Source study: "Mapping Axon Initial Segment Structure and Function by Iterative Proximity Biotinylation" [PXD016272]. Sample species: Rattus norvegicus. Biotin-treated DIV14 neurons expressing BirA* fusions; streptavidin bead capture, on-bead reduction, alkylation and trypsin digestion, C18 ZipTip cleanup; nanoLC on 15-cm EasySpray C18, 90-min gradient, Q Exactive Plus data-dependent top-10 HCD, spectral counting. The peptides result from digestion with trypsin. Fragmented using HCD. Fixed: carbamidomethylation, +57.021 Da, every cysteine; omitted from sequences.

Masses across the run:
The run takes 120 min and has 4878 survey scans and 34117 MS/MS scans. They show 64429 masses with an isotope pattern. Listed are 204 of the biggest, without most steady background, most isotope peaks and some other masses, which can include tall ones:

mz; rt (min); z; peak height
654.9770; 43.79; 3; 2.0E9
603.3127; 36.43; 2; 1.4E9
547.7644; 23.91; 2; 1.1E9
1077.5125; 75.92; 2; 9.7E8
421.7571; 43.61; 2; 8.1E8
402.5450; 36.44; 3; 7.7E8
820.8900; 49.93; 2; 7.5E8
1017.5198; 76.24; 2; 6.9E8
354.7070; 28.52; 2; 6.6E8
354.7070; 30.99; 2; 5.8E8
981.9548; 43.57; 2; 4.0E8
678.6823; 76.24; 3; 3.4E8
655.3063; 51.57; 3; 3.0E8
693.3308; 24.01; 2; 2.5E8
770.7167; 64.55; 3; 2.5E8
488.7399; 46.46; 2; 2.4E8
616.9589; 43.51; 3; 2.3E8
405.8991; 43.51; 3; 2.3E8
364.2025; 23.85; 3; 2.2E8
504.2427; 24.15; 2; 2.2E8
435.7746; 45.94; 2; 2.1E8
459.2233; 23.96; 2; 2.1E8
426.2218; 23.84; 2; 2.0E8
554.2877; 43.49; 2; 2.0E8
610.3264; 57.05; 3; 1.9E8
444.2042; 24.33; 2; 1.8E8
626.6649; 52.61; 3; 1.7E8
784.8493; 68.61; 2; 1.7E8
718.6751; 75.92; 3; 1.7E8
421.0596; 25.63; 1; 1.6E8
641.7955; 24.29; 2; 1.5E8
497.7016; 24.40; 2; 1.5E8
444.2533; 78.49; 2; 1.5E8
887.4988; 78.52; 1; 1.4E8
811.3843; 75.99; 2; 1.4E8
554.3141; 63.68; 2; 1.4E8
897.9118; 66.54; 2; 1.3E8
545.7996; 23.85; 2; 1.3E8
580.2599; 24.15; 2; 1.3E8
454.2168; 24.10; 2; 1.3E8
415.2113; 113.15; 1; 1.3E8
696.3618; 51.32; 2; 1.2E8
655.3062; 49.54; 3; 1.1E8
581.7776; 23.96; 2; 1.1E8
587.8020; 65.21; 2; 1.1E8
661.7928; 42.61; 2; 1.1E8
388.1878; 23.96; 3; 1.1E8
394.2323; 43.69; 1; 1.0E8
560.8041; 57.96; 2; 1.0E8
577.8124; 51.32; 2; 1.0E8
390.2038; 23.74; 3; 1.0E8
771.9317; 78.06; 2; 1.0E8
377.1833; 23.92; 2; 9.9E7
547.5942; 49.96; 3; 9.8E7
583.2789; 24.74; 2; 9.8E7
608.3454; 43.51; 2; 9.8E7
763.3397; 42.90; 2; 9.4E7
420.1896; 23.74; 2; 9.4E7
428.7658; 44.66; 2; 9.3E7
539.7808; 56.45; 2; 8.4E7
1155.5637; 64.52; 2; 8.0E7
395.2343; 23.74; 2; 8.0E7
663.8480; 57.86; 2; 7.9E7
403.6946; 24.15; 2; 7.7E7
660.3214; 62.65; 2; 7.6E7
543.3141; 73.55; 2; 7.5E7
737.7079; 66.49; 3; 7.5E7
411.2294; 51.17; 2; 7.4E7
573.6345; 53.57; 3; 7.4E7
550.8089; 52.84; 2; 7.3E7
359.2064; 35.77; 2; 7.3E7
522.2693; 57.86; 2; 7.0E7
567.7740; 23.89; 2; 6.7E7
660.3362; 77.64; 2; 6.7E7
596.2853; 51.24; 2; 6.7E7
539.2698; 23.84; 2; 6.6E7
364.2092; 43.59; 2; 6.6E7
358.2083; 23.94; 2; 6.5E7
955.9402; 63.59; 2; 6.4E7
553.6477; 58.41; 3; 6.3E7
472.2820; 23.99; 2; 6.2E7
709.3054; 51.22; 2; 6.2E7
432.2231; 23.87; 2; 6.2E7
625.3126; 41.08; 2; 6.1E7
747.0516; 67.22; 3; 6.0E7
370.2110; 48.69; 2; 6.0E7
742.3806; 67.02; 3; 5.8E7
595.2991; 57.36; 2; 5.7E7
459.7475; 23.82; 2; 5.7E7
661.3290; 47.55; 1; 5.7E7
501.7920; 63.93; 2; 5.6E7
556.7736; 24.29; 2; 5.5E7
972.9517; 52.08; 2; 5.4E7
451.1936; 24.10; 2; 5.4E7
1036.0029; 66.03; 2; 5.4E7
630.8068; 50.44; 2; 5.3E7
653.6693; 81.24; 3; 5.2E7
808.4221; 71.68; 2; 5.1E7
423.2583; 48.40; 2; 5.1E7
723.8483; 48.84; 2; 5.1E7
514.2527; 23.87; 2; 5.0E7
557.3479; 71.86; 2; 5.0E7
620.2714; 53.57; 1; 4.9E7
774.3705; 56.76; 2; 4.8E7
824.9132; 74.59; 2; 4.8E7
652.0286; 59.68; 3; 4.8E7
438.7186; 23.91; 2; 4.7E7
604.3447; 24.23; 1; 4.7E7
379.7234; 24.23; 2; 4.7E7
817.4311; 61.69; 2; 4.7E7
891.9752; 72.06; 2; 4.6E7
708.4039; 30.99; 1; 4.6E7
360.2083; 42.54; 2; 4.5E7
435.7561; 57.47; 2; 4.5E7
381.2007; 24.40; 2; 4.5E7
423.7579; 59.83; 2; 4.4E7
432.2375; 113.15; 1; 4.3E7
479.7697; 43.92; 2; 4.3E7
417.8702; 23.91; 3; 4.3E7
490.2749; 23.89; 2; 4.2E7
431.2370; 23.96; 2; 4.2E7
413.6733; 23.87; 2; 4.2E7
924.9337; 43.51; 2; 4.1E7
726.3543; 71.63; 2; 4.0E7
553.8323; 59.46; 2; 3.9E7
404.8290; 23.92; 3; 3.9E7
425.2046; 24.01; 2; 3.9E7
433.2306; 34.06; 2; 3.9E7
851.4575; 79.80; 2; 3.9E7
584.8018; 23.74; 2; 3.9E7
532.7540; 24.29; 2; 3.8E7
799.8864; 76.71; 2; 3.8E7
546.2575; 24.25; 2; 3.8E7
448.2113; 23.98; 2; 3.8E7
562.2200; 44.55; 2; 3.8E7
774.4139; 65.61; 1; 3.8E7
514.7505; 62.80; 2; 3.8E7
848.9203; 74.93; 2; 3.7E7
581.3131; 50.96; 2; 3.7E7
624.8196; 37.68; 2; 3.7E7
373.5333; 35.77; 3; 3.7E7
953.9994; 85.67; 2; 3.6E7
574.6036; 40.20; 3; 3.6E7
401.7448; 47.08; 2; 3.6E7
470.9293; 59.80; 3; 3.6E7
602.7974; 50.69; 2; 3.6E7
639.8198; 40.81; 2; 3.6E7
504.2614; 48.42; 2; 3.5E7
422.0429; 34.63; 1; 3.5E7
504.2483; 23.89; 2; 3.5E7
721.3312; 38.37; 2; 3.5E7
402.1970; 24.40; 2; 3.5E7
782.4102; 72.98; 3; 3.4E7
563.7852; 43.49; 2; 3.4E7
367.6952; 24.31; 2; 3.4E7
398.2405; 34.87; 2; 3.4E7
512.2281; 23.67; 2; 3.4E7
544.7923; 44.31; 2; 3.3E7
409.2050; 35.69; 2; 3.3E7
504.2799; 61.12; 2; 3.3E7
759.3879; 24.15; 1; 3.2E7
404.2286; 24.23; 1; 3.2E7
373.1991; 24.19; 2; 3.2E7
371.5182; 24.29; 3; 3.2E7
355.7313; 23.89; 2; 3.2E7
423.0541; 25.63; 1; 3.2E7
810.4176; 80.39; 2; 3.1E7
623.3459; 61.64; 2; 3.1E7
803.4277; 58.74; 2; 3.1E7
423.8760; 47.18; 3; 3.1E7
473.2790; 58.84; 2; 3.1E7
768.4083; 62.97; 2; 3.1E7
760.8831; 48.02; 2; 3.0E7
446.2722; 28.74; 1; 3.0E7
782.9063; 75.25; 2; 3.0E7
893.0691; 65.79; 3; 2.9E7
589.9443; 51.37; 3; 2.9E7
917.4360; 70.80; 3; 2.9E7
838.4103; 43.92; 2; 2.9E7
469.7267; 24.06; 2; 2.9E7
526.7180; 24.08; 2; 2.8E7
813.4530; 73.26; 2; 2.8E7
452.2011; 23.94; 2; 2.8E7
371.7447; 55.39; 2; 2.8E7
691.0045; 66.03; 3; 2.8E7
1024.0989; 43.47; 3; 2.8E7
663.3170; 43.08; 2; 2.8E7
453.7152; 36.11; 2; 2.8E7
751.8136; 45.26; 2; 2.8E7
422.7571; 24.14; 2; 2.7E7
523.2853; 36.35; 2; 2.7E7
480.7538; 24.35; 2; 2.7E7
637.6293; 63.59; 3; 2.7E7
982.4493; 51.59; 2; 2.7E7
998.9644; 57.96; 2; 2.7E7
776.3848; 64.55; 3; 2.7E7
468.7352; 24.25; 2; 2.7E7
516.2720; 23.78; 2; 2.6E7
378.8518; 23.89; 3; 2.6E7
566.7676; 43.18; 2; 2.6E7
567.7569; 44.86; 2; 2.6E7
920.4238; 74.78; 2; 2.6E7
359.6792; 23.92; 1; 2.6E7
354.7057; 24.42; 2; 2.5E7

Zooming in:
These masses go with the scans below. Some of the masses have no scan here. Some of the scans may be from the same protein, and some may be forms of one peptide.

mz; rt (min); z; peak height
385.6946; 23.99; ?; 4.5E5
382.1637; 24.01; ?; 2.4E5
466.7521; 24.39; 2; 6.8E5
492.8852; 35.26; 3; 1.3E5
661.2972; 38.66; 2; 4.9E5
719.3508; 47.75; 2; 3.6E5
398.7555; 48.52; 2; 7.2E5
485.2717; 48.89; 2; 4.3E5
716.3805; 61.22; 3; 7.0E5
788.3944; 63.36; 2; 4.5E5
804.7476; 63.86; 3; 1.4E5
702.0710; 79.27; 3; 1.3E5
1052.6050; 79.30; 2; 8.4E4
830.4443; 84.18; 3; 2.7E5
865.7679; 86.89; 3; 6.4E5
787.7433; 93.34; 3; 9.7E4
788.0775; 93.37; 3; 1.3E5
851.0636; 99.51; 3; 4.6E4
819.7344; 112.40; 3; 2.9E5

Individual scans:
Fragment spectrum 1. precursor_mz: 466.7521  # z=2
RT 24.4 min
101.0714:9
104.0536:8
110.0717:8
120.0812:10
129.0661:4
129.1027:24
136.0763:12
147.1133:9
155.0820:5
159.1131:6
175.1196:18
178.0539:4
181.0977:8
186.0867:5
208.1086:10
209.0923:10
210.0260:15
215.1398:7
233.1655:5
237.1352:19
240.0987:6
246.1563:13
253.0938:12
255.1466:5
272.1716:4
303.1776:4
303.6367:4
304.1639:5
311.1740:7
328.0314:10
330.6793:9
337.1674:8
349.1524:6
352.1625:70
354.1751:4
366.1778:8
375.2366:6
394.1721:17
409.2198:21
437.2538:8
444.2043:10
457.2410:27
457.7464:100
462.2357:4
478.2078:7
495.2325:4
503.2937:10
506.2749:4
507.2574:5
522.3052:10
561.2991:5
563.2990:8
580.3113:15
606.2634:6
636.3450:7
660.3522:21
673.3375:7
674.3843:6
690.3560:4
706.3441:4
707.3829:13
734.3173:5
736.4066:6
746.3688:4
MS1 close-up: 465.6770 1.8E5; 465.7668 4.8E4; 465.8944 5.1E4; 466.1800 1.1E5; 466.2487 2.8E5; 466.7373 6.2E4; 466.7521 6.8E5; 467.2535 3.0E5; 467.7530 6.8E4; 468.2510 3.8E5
Peak labels: 175.1196 = y1 +R, 246.1563 = y2 +A, 409.2198 = y3 +Y, 522.3052 = y4 +I, 636.3450 = y5 +N, 707.3829 = y6 +A, 690.3560 = y6-NH3, 208.1086 = b2-H2O, 209.0923 = b2-NH3, 394.1721 = b4-NH3, 506.2749 = b5-H2O, 507.2574 = b5-NH3, 101.0714 = a1, 457.7464 = precursor-H2O^2, 462.2357 = int ANIY, 136.0763 = imm(Y)
Candidate: QPANIYAR
Assignment confidence: 99%

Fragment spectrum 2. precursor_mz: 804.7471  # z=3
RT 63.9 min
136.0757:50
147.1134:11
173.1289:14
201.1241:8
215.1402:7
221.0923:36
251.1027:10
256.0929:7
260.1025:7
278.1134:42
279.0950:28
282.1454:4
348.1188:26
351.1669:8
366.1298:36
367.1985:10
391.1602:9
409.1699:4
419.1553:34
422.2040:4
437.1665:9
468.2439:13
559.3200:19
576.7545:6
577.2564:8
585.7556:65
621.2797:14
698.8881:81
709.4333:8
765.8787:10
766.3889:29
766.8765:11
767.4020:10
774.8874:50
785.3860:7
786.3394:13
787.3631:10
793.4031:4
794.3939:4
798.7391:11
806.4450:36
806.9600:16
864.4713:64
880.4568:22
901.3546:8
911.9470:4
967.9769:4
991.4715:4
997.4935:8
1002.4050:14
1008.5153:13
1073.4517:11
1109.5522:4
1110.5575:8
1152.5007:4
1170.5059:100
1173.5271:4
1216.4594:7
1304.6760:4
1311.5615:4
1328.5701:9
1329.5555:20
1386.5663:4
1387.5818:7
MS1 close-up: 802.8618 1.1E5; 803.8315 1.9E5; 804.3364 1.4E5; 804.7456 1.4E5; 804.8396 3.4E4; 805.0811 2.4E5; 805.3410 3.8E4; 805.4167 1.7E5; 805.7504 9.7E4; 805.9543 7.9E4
Peak labels: 147.1134 = y1 +K, 367.1985 = y3 +GY, 468.2439 = y4 +T, 880.4568 = y8, 1008.5153 = y9 +Q, 1109.5522 = y10 +T, 774.8874 = y15^2, 201.1241 = b2 +SI, 864.4713 = b7, 765.8787 = y15-H2O^2, 173.1289 = a2, 798.7391 = precursor-H2O^3, 282.1454 = int PPS, 136.0757 = imm(Y)
Candidate: SIVIHWQPPSSATQNGQITGYK
Assignment confidence: 90%

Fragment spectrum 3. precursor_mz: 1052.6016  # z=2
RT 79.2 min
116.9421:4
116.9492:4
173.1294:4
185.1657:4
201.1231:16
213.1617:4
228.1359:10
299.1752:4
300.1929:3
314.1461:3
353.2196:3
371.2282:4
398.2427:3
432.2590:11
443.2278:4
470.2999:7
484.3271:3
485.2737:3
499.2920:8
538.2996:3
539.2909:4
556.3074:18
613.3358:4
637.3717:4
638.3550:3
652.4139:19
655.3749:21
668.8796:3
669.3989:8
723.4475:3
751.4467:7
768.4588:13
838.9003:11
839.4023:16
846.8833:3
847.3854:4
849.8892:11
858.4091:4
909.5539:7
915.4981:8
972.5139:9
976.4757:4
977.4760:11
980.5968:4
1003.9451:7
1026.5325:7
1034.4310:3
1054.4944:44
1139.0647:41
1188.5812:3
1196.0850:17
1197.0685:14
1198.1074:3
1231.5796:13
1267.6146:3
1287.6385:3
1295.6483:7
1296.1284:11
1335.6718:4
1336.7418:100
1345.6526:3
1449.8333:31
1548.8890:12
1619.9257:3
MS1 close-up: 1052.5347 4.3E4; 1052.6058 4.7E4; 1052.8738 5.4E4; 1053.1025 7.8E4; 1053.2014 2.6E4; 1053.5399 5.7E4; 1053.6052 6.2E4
Peak labels: 484.3271 = y4, 652.4139 = y6 +PA, 909.5539 = y9 +SGL, 980.5968 = y10 +A, 1336.7418 = y13 +PCV, 668.8796 = y13^2, 1449.8333 = y14 +L, 1548.8890 = y15 +V, 1619.9257 = y16 +A, 213.1617 = b2 +VI, 398.2427 = b4 +GQ, 485.2737 = b5 +S, 556.3074 = b6 +A, 655.3749 = b7 +V, 768.4588 = b8 +L, 538.2996 = b6-H2O, 539.2909 = b6-NH3, 637.3717 = b7-H2O, 638.3550 = b7-NH3, 751.4467 = b8-NH3, 185.1657 = a2, 371.2282 = int SAVL
Candidate: VIGQSAVLPCVASGLPAPVIR
Assignment confidence: 99%

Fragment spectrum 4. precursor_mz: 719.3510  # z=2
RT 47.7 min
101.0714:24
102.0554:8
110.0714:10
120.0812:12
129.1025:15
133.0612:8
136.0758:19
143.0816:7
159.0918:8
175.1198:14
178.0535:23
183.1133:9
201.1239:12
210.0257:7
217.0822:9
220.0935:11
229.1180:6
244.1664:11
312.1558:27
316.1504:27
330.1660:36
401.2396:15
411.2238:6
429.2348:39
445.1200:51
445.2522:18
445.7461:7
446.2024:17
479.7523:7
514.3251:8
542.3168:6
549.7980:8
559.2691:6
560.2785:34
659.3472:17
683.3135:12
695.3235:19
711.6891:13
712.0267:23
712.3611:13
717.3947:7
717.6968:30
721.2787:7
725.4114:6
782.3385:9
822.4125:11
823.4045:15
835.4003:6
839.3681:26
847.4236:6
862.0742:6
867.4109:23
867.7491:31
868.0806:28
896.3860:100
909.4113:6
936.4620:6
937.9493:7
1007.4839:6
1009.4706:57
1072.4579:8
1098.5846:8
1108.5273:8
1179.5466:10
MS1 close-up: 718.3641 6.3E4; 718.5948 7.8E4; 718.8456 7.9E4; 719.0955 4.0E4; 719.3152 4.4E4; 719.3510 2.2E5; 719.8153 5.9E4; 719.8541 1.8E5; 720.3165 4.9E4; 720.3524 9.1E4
Peak labels: 175.1198 = y1 +R, 695.3235 = y6, 782.3385 = y7 +S, 839.3681 = y8 +G, 896.3860 = y9 +G, 1009.4706 = y10 +L, 1108.5273 = y11 +V, 201.1239 = b2 +IS, 330.1660 = b3 +E, 429.2348 = b4 +V, 542.3168 = b5 +L, 183.1133 = b2-H2O, 312.1558 = b3-H2O, 411.2238 = b4-H2O, 401.2396 = a4, 514.3251 = a5, 316.1504 = int SEV, 102.0554 = imm(E), 136.0758 = imm(Y)
Candidate: ISEVLGGSGYNADR
Assignment confidence: 99%

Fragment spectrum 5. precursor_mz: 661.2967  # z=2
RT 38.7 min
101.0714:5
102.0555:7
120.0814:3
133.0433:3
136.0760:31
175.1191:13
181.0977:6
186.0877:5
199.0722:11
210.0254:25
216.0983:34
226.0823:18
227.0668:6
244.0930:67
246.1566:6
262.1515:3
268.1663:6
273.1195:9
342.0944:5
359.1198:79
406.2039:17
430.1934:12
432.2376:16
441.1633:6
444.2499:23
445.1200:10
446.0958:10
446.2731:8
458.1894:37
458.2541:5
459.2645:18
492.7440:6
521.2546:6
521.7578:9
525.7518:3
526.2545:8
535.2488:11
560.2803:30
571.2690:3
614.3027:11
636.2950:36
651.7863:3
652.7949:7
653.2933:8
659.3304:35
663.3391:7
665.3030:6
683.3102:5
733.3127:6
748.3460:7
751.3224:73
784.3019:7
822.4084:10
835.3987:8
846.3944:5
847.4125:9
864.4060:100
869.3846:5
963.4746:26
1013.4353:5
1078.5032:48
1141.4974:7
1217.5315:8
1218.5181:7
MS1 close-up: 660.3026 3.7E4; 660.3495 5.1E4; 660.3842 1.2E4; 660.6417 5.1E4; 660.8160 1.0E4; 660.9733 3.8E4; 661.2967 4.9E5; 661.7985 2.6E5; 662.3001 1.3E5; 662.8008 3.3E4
Peak labels: 175.1191 = y1 +R, 406.2039 = y4 +SSG, 535.2488 = y5 +E, 636.2950 = y6 +T, 751.3224 = y7 +D, 864.4060 = y8 +L, 963.4746 = y9 +V, 1078.5032 = y10 +D, 244.0930 = b2 +NE, 359.1198 = b3 +D, 458.1894 = b4 +V, 571.2690 = b5 +L, 733.3127 = y7-H2O, 846.3944 = y8-H2O, 226.0823 = b2-H2O, 227.0668 = b2-NH3, 342.0944 = b3-NH3, 441.1633 = b4-NH3, 216.0983 = a2, 430.1934 = a4, 102.0555 = imm(E)
Candidate: NEDVLDTESSGR
Assignment confidence: 99%

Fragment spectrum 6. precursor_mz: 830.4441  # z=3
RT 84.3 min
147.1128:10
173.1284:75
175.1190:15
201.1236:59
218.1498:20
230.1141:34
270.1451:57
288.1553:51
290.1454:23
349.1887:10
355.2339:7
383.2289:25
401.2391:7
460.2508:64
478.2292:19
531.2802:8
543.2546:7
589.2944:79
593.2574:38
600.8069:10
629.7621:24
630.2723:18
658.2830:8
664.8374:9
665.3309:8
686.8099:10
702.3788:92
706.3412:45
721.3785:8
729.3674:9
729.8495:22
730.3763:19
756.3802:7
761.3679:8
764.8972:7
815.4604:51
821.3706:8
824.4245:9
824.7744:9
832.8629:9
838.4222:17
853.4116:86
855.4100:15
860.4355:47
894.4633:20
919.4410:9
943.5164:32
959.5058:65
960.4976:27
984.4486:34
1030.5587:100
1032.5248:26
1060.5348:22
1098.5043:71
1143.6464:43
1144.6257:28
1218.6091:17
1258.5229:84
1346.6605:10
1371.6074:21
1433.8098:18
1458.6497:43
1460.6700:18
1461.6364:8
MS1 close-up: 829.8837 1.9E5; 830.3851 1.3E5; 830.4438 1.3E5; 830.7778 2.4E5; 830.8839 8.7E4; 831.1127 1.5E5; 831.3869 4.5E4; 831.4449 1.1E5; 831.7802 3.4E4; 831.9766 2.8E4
Peak labels: 175.1190 = y1 +R, 290.1454 = y2 +D, 460.2508 = y4 +GL, 589.2944 = y5 +E, 702.3788 = y6 +I, 815.4604 = y7 +L, 943.5164 = y8 +Q, 1030.5587 = y9 +S, 1143.6464 = y10 +L, 531.2802 = b5, 761.3679 = b7 +ET, 860.4355 = b8 +V, 959.5058 = b9 +V, 1060.5348 = b10 +T, 1218.6091 = b12 +GT, 1346.6605 = b13 +Q, 730.3763 = b14^2 +L, 894.4633 = b17^2 +SQL, 600.8069 = b12-H2O^2, 664.8374 = b13-H2O^2, 665.3309 = b13-NH3^2, 721.3785 = b14-H2O^2, 764.8972 = b15-H2O^2, 824.4245 = precursor-H2O^3, 824.7744 = precursor-NH3^3, 230.1141 = int TQ, 355.2339 = int QLI
Candidate: KSDVTETVVTGTQLSQLIEGLDR
Assignment confidence: 99%
Likely also present: SLSLCNMFLDEMAK (2+, m/z 829.88): 147.1128 = y1, 201.1236 = b2, 218.1498 = y2, 288.1553 = b3, 349.1887 = y3, 401.2391 = b4, 478.2292 = y4, 593.2574 = y5, 706.3412 = y6, 853.4116 = y7, 984.4486 = y8, 1258.5229 = y10, 1371.6074 = y11, 1458.6497 = y12

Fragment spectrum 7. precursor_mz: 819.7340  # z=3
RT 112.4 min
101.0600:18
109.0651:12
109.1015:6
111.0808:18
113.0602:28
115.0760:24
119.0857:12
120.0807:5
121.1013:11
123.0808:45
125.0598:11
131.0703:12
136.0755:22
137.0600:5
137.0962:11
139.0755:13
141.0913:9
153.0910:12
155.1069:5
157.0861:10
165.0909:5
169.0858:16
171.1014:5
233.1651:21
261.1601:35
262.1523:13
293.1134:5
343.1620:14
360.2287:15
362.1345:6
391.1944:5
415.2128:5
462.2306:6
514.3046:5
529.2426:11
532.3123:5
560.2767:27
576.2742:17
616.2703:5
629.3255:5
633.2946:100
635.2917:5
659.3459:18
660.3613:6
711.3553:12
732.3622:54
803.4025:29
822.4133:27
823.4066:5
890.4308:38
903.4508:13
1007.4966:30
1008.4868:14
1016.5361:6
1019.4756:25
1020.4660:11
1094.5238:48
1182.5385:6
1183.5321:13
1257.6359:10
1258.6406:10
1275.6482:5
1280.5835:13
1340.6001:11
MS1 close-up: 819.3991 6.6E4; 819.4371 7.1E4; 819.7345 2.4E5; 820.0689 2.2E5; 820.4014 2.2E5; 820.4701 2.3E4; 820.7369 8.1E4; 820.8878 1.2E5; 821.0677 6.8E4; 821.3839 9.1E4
Peak labels: no ion series assigned
Candidate: no peptide assigned

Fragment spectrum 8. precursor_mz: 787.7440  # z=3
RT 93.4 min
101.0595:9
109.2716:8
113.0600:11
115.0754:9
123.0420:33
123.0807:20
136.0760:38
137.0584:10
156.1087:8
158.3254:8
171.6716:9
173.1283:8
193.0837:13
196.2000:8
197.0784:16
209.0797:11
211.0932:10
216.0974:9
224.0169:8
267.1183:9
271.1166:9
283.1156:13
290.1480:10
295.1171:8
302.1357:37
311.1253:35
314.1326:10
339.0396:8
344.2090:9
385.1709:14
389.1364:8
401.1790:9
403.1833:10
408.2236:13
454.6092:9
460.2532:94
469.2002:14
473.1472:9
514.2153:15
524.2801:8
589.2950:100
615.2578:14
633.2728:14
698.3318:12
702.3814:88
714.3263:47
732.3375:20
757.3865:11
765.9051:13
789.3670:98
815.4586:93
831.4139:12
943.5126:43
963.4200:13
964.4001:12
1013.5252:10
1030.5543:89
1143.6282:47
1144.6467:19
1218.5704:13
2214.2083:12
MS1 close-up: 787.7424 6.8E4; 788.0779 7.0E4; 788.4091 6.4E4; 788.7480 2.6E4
Compared with scan 6, the neutral mass is about 128.10 Da lighter. Shared peaks include scan 6's y2, y4, y5, y6, y7, y8, y9 and y10. Moved by the same mass: that scan's b5 to 403.1833 (b4 here), b7 to 633.2728 (b6 here), b8 to 732.3375 (b7 here), b9 to 831.4139 (b8 here), b13 to 1218.5704 (b12 here).
Peak labels: 290.1480 = y2 +DR, 460.2532 = y4 +GL, 589.2950 = y5 +E, 702.3814 = y6 +I, 815.4586 = y7 +L, 943.5126 = y8 +Q, 1030.5543 = y9 +S, 1143.6282 = y10 +L, 765.9051 = y14^2, 302.1357 = b3 +SDV, 403.1833 = b4 +T, 633.2728 = b6 +ET, 732.3375 = b7 +V, 831.4139 = b8 +V, 1218.5704 = b12, 1013.5252 = y9-NH3, 757.3865 = y14-NH3^2, 385.1709 = b4-H2O, 514.2153 = b5-H2O, 615.2578 = b6-H2O, 714.3263 = b7-H2O, 216.0974 = int SQ
Candidate: SDVTETVVTGTQLSQLIEGLDR
Assignment confidence: 99%

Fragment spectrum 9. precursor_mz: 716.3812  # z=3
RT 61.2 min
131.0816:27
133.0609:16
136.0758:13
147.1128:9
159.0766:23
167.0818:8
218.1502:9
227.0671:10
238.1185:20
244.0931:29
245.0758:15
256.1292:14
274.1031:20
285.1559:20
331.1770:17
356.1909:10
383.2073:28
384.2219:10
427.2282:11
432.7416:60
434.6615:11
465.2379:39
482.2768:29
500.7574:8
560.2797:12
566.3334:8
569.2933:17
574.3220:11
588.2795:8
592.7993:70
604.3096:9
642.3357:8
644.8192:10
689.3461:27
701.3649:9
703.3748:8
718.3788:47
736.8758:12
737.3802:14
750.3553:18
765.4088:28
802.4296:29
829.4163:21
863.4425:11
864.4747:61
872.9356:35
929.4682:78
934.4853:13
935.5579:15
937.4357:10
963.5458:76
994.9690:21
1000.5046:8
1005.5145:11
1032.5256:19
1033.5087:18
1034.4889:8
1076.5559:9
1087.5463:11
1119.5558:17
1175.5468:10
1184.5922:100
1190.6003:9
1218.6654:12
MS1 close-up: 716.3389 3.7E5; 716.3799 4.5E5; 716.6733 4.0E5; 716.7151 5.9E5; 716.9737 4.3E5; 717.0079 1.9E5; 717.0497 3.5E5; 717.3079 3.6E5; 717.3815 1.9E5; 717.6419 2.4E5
Peak labels: 604.3096 = y5, 703.3748 = y6 +V, 929.4682 = y8 +PE, 465.2379 = y8^2, 1000.5046 = y9 +A, 500.7574 = y9^2, 1087.5463 = y10 +S, 1184.5922 = y11 +P, 592.7993 = y11^2, 642.3357 = y12^2 +V, 569.2933 = b5, 765.4088 = b7 +PV, 383.2073 = b7^2, 864.4747 = b8 +V, 432.7416 = b8^2, 963.5458 = b9 +V, 482.2768 = b9^2, 574.3220 = b11^2 +PS, 1218.6654 = b12 +A, 131.0816 = int SA-CO, 159.0766 = int SA, 238.1185 = int PSA-H2O, 256.1292 = int PSA
Candidate: SRPPMPVVVPSAPEVQEATR
Assignment confidence: 90%

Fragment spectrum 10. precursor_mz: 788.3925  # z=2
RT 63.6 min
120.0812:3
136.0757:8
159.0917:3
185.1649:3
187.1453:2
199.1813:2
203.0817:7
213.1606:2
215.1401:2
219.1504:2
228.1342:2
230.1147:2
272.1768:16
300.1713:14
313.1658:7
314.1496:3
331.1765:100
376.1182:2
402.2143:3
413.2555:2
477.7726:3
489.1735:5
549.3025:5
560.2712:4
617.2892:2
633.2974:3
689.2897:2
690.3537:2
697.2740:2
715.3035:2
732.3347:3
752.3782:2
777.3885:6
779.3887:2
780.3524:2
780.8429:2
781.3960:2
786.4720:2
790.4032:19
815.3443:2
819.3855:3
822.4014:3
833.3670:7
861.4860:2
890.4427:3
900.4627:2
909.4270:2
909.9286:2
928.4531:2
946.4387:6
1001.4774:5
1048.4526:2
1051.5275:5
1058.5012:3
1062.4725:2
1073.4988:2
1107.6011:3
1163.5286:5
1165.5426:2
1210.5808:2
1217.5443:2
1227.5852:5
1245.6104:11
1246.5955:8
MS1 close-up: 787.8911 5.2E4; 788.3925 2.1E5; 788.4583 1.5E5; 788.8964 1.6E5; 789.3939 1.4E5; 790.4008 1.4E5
Peak labels: no ion series assigned
Candidate: no confident match

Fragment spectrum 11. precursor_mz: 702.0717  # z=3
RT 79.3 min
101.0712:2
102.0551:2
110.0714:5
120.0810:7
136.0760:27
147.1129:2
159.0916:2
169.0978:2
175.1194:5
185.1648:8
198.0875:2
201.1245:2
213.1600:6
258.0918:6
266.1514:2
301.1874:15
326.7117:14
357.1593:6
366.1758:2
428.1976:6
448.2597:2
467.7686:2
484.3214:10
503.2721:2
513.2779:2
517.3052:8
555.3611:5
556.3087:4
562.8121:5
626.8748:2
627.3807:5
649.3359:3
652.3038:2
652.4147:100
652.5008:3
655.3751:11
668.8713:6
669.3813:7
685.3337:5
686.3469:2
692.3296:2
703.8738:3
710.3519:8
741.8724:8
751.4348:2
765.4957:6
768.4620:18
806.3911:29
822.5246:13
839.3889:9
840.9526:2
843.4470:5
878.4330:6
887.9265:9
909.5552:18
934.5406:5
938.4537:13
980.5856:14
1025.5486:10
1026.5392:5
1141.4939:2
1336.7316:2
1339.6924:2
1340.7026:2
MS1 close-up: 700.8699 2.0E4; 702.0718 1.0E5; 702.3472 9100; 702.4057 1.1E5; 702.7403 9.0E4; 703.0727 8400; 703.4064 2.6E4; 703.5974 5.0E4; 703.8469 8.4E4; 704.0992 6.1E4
Same neutral mass as scan 3, at another charge and at about the same time. The peaks in common include scan 3's b7, b8, y4, y6, y9, y10, y13 and y13^2.
Peak labels: 175.1194 = y1 +R, 484.3214 = y4 +PVI, 555.3611 = y5 +A, 652.4147 = y6 +P, 326.7117 = y6^2, 765.4957 = y7 +L, 822.5246 = y8 +G, 909.5552 = y9 +S, 980.5856 = y10 +A, 1336.7316 = y13 +PCV, 668.8713 = y13^2, 213.1600 = b2 +VI, 556.3087 = b6, 655.3751 = b7 +V, 768.4620 = b8 +L, 1025.5486 = b10 +PC, 1339.6924 = b14, 751.4348 = b8-NH3, 185.1648 = a2, 627.3807 = a7, 169.0978 = int PA, 258.0918 = int PC, 266.1514 = int PAP, 357.1593 = int PCV, 428.1976 = int PCVA, 101.0712 = imm(Q), 1340.7026 = b14 iso1
Candidate: VIGQSAVLPCVASGLPAPVIR
Assignment confidence: 99%

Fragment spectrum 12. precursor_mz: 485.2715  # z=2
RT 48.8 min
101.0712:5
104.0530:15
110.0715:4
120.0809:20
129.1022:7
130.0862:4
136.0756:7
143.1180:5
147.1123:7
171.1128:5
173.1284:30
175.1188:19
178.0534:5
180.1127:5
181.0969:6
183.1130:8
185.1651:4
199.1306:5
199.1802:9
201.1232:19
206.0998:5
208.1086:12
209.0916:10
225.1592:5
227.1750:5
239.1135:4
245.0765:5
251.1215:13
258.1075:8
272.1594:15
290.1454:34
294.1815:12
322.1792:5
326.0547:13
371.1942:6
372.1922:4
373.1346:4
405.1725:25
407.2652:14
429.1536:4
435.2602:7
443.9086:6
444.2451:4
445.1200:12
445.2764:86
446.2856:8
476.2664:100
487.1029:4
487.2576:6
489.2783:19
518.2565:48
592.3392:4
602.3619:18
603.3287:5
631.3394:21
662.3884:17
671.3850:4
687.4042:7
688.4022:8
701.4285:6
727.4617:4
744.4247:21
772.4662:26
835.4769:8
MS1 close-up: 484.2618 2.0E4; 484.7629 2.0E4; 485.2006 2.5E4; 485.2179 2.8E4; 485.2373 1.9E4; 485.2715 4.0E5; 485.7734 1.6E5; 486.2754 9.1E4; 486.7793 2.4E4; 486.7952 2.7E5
Peak labels: 175.1188 = y1 +R, 290.1454 = y2 +D, 405.1725 = y3 +D, 518.2565 = y4 +L, 631.3394 = y5 +L, 744.4247 = y6 +L, 251.1215 = y4-NH3^2, 208.1086 = b2-H2O, 209.0916 = b2-NH3, 322.1792 = b3-NH3, 435.2602 = b4-NH3, 662.3884 = b6-H2O, 101.0712 = a1, 476.2664 = precursor-H2O^2, 199.1802 = int LL-CO, 227.1750 = int LL
Candidate: QPLLLDDR
Assignment confidence: 99%

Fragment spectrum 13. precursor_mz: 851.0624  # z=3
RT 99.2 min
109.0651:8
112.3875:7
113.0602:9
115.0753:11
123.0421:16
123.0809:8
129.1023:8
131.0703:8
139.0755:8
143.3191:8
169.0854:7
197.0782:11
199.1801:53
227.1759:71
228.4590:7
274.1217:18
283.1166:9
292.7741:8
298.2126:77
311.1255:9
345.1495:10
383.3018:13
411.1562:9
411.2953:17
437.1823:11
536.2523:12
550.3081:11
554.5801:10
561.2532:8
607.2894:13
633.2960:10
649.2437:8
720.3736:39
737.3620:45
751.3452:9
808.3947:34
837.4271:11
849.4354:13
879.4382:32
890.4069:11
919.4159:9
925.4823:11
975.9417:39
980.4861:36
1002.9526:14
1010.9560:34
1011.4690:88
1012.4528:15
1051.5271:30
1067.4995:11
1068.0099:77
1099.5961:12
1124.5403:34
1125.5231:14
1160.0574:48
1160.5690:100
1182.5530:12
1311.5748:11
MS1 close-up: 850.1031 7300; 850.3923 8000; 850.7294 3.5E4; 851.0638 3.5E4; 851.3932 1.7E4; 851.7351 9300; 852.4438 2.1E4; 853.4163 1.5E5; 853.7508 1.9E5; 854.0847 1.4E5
Peak labels: no ion series assigned
Candidate: no peptide assigned
Part of the spectrum fits: LCYVALDFEQEMATAASSSSLEK (3+, m/z 850.73): 274.1217 = b2, 437.1823 = b3, 536.2523 = b4, 607.2894 = b5, 720.3736 = b6, 879.4382 = y9, 980.4861 = y10, 1051.5271 = y11

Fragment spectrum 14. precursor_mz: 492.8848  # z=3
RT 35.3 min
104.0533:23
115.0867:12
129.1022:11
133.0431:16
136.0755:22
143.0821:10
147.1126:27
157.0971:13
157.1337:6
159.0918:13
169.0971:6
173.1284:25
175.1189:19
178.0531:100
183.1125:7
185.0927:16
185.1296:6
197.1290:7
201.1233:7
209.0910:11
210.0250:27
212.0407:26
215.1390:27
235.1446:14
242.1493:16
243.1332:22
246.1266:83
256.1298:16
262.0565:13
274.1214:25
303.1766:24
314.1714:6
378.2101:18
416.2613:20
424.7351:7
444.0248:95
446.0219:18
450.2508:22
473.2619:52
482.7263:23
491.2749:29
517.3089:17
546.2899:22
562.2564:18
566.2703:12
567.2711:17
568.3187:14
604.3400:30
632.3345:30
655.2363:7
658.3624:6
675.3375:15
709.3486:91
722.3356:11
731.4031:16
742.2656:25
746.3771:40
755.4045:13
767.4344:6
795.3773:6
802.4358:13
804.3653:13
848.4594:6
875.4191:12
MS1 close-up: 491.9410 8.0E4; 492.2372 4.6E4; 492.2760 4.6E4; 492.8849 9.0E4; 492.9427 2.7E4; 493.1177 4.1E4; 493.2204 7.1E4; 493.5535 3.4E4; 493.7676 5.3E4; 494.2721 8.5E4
Peak labels: 175.1189 = y1 +R, 303.1766 = y3 +AG, 416.2613 = y4 +L, 517.3089 = y5 +T, 604.3400 = y6 +S, 655.2363 = b6, 742.2656 = b7 +S, 104.0533 = imm(M)
Candidate: GHESEDSMSTLAGR
Assignment confidence: 90%

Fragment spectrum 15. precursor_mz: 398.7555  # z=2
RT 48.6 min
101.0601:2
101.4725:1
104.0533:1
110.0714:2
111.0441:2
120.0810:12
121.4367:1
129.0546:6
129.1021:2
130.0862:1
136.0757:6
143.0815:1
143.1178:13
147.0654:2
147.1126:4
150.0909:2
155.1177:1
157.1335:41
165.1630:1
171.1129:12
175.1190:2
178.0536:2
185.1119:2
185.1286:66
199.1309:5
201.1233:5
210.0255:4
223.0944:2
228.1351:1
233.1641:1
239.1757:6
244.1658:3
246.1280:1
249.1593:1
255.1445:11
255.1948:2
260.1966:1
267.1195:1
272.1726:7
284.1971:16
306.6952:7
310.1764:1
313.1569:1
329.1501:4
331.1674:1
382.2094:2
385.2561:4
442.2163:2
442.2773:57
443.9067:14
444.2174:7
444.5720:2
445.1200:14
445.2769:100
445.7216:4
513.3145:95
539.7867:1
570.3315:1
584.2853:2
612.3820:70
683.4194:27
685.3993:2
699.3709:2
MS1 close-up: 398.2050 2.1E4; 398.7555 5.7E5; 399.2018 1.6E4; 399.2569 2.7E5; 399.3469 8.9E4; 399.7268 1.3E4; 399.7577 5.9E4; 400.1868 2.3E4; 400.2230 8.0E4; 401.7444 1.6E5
Peak labels: 175.1190 = y1 +R, 272.1726 = y2 +P, 385.2561 = y3 +L, 442.2773 = y4 +G, 513.3145 = y5 +A, 612.3820 = y6 +V, 306.6952 = y6^2, 683.4194 = y7 +A, 185.1286 = b2 +LA, 284.1971 = b3 +V, 255.1445 = y2-NH3, 157.1335 = a2, 143.1178 = int AV-CO, 171.1129 = int AV, 228.1351 = int VAG
Candidate: LAVAGLPR
Assignment confidence: 99%

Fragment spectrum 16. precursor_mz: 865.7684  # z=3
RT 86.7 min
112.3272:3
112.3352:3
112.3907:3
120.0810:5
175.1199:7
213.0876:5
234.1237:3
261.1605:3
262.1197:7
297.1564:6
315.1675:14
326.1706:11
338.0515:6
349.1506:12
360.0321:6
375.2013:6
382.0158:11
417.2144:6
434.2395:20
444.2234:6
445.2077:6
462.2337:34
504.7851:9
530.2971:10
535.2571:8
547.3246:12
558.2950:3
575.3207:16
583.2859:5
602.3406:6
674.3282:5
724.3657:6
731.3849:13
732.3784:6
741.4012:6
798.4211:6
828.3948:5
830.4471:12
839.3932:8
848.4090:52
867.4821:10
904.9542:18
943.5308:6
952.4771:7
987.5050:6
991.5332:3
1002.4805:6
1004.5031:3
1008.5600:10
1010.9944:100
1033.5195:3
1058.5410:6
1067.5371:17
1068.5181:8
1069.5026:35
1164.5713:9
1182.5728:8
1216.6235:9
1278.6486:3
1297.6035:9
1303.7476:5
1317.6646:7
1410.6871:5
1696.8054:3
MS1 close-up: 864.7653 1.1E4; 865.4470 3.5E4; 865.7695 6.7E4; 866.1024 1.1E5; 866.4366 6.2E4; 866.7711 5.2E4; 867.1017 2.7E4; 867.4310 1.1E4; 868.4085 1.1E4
Peak labels: 175.1199 = y1 +R, 828.3948 = y7, 1069.5026 = y10 +PGS, 535.2571 = y10^2, 1182.5728 = y11 +L, 1297.6035 = y12 +D, 1410.6871 = y13 +I, 848.4090 = y16^2 +PGM, 904.9542 = y17^2 +L, 1010.9944 = y19^2 +PD, 315.1675 = b3 +LSN, 462.2337 = b4 +F, 575.3207 = b5 +L, 1067.5371 = b20^2, 1164.5713 = y11-H2O, 583.2859 = y11-NH3^2, 839.3932 = y16-H2O^2, 1002.4805 = y19-NH3^2, 1058.5410 = y20-H2O^2, 297.1564 = b3-H2O, 444.2234 = b4-H2O, 445.2077 = b4-NH3, 558.2950 = b5-NH3, 434.2395 = a4, 547.3246 = a5, 213.0876 = int PD, 234.1237 = int NF-CO, 261.1605 = int FL, 262.1197 = int NF, 326.1706 = int LPD, 349.1506 = int SNF, 375.2013 = int NFL, 120.0810 = imm(F)
Candidate: LSNFLPDLPGMIDLPGSHDNSSLR
Assignment confidence: 99%

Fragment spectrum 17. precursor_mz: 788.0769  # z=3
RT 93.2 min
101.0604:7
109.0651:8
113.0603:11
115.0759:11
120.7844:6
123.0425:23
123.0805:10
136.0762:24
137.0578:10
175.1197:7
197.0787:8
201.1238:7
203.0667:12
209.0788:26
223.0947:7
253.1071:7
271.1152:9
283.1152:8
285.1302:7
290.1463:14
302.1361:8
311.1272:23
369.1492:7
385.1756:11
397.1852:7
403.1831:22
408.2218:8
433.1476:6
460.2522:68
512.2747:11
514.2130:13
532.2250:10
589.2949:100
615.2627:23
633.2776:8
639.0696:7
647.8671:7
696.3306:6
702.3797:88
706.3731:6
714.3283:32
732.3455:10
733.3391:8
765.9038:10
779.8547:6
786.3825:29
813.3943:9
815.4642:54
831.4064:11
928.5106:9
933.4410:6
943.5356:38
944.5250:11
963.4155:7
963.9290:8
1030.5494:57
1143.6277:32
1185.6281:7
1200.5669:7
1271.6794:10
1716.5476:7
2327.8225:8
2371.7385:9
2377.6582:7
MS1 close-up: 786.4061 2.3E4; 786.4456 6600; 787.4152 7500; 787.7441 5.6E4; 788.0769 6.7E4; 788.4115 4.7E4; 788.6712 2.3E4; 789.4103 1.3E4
Peak labels: 175.1197 = y1 +R, 290.1463 = y2 +D, 460.2522 = y4 +GL, 589.2949 = y5 +E, 702.3797 = y6 +I, 815.4642 = y7 +L, 943.5356 = y8 +Q, 1030.5494 = y9 +S, 1143.6277 = y10 +L, 1271.6794 = y11 +Q, 765.9038 = y14^2 +TGT, 203.0667 = b2 +SD, 302.1361 = b3 +V, 403.1831 = b4 +T, 532.2250 = b5 +E, 633.2776 = b6 +T, 732.3455 = b7 +V, 831.4064 = b8 +V, 706.3731 = y13-H2O^2, 385.1756 = b4-H2O, 514.2130 = b5-H2O, 615.2627 = b6-H2O, 714.3283 = b7-H2O, 813.3943 = b8-H2O, 1200.5669 = b12-H2O, 201.1238 = int VT
Candidate: SDVTETVVTGTQLSQLIEGLDR via the M+1 peak
Assignment confidence: 99%

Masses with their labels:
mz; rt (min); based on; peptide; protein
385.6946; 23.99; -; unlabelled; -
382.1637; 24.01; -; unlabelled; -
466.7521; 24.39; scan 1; QPANIYAR; Neo1
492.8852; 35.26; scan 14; GHESEDSMSTLAGR; Neo1
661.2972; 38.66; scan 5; NEDVLDTESSGR; Neo1
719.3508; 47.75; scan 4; ISEVLGGSGYNADR; Efr3b
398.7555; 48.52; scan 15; LAVAGLPR; Neo1
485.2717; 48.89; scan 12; QPLLLDDR; Neo1
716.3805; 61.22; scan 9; SRPPMPVVVPSAPEVQEATR; Neo1
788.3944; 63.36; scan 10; unlabelled; -
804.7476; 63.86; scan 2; SIVIHWQPPSSATQNGQITGYK; Neo1
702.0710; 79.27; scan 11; VIGQSAVLPCVASGLPAPVIR; Neo1
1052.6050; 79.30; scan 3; VIGQSAVLPCVASGLPAPVIR; Neo1
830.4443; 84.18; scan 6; KSDVTETVVTGTQLSQLIEGLDR; Neo1
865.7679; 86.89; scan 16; LSNFLPDLPGMIDLPGSHDNSSLR; Med19
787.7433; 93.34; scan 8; SDVTETVVTGTQLSQLIEGLDR; Neo1
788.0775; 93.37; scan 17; SDVTETVVTGTQLSQLIEGLDR via the M+1 peak; Neo1
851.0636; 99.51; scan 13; unlabelled; -
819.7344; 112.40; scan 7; unlabelled; -

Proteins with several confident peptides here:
- Scans 1, 2, 3, 5, 6, 8, 9, 11, 12, 14, 15 and 17: 10 peptides of Neogenin (Neo1, P97603). These scans cover residues 115-122, 159-166, 230-250, 254-265, 315-322, 618-639, 648-670, 1186-1199 and 1324-1343 of its 1377 residues.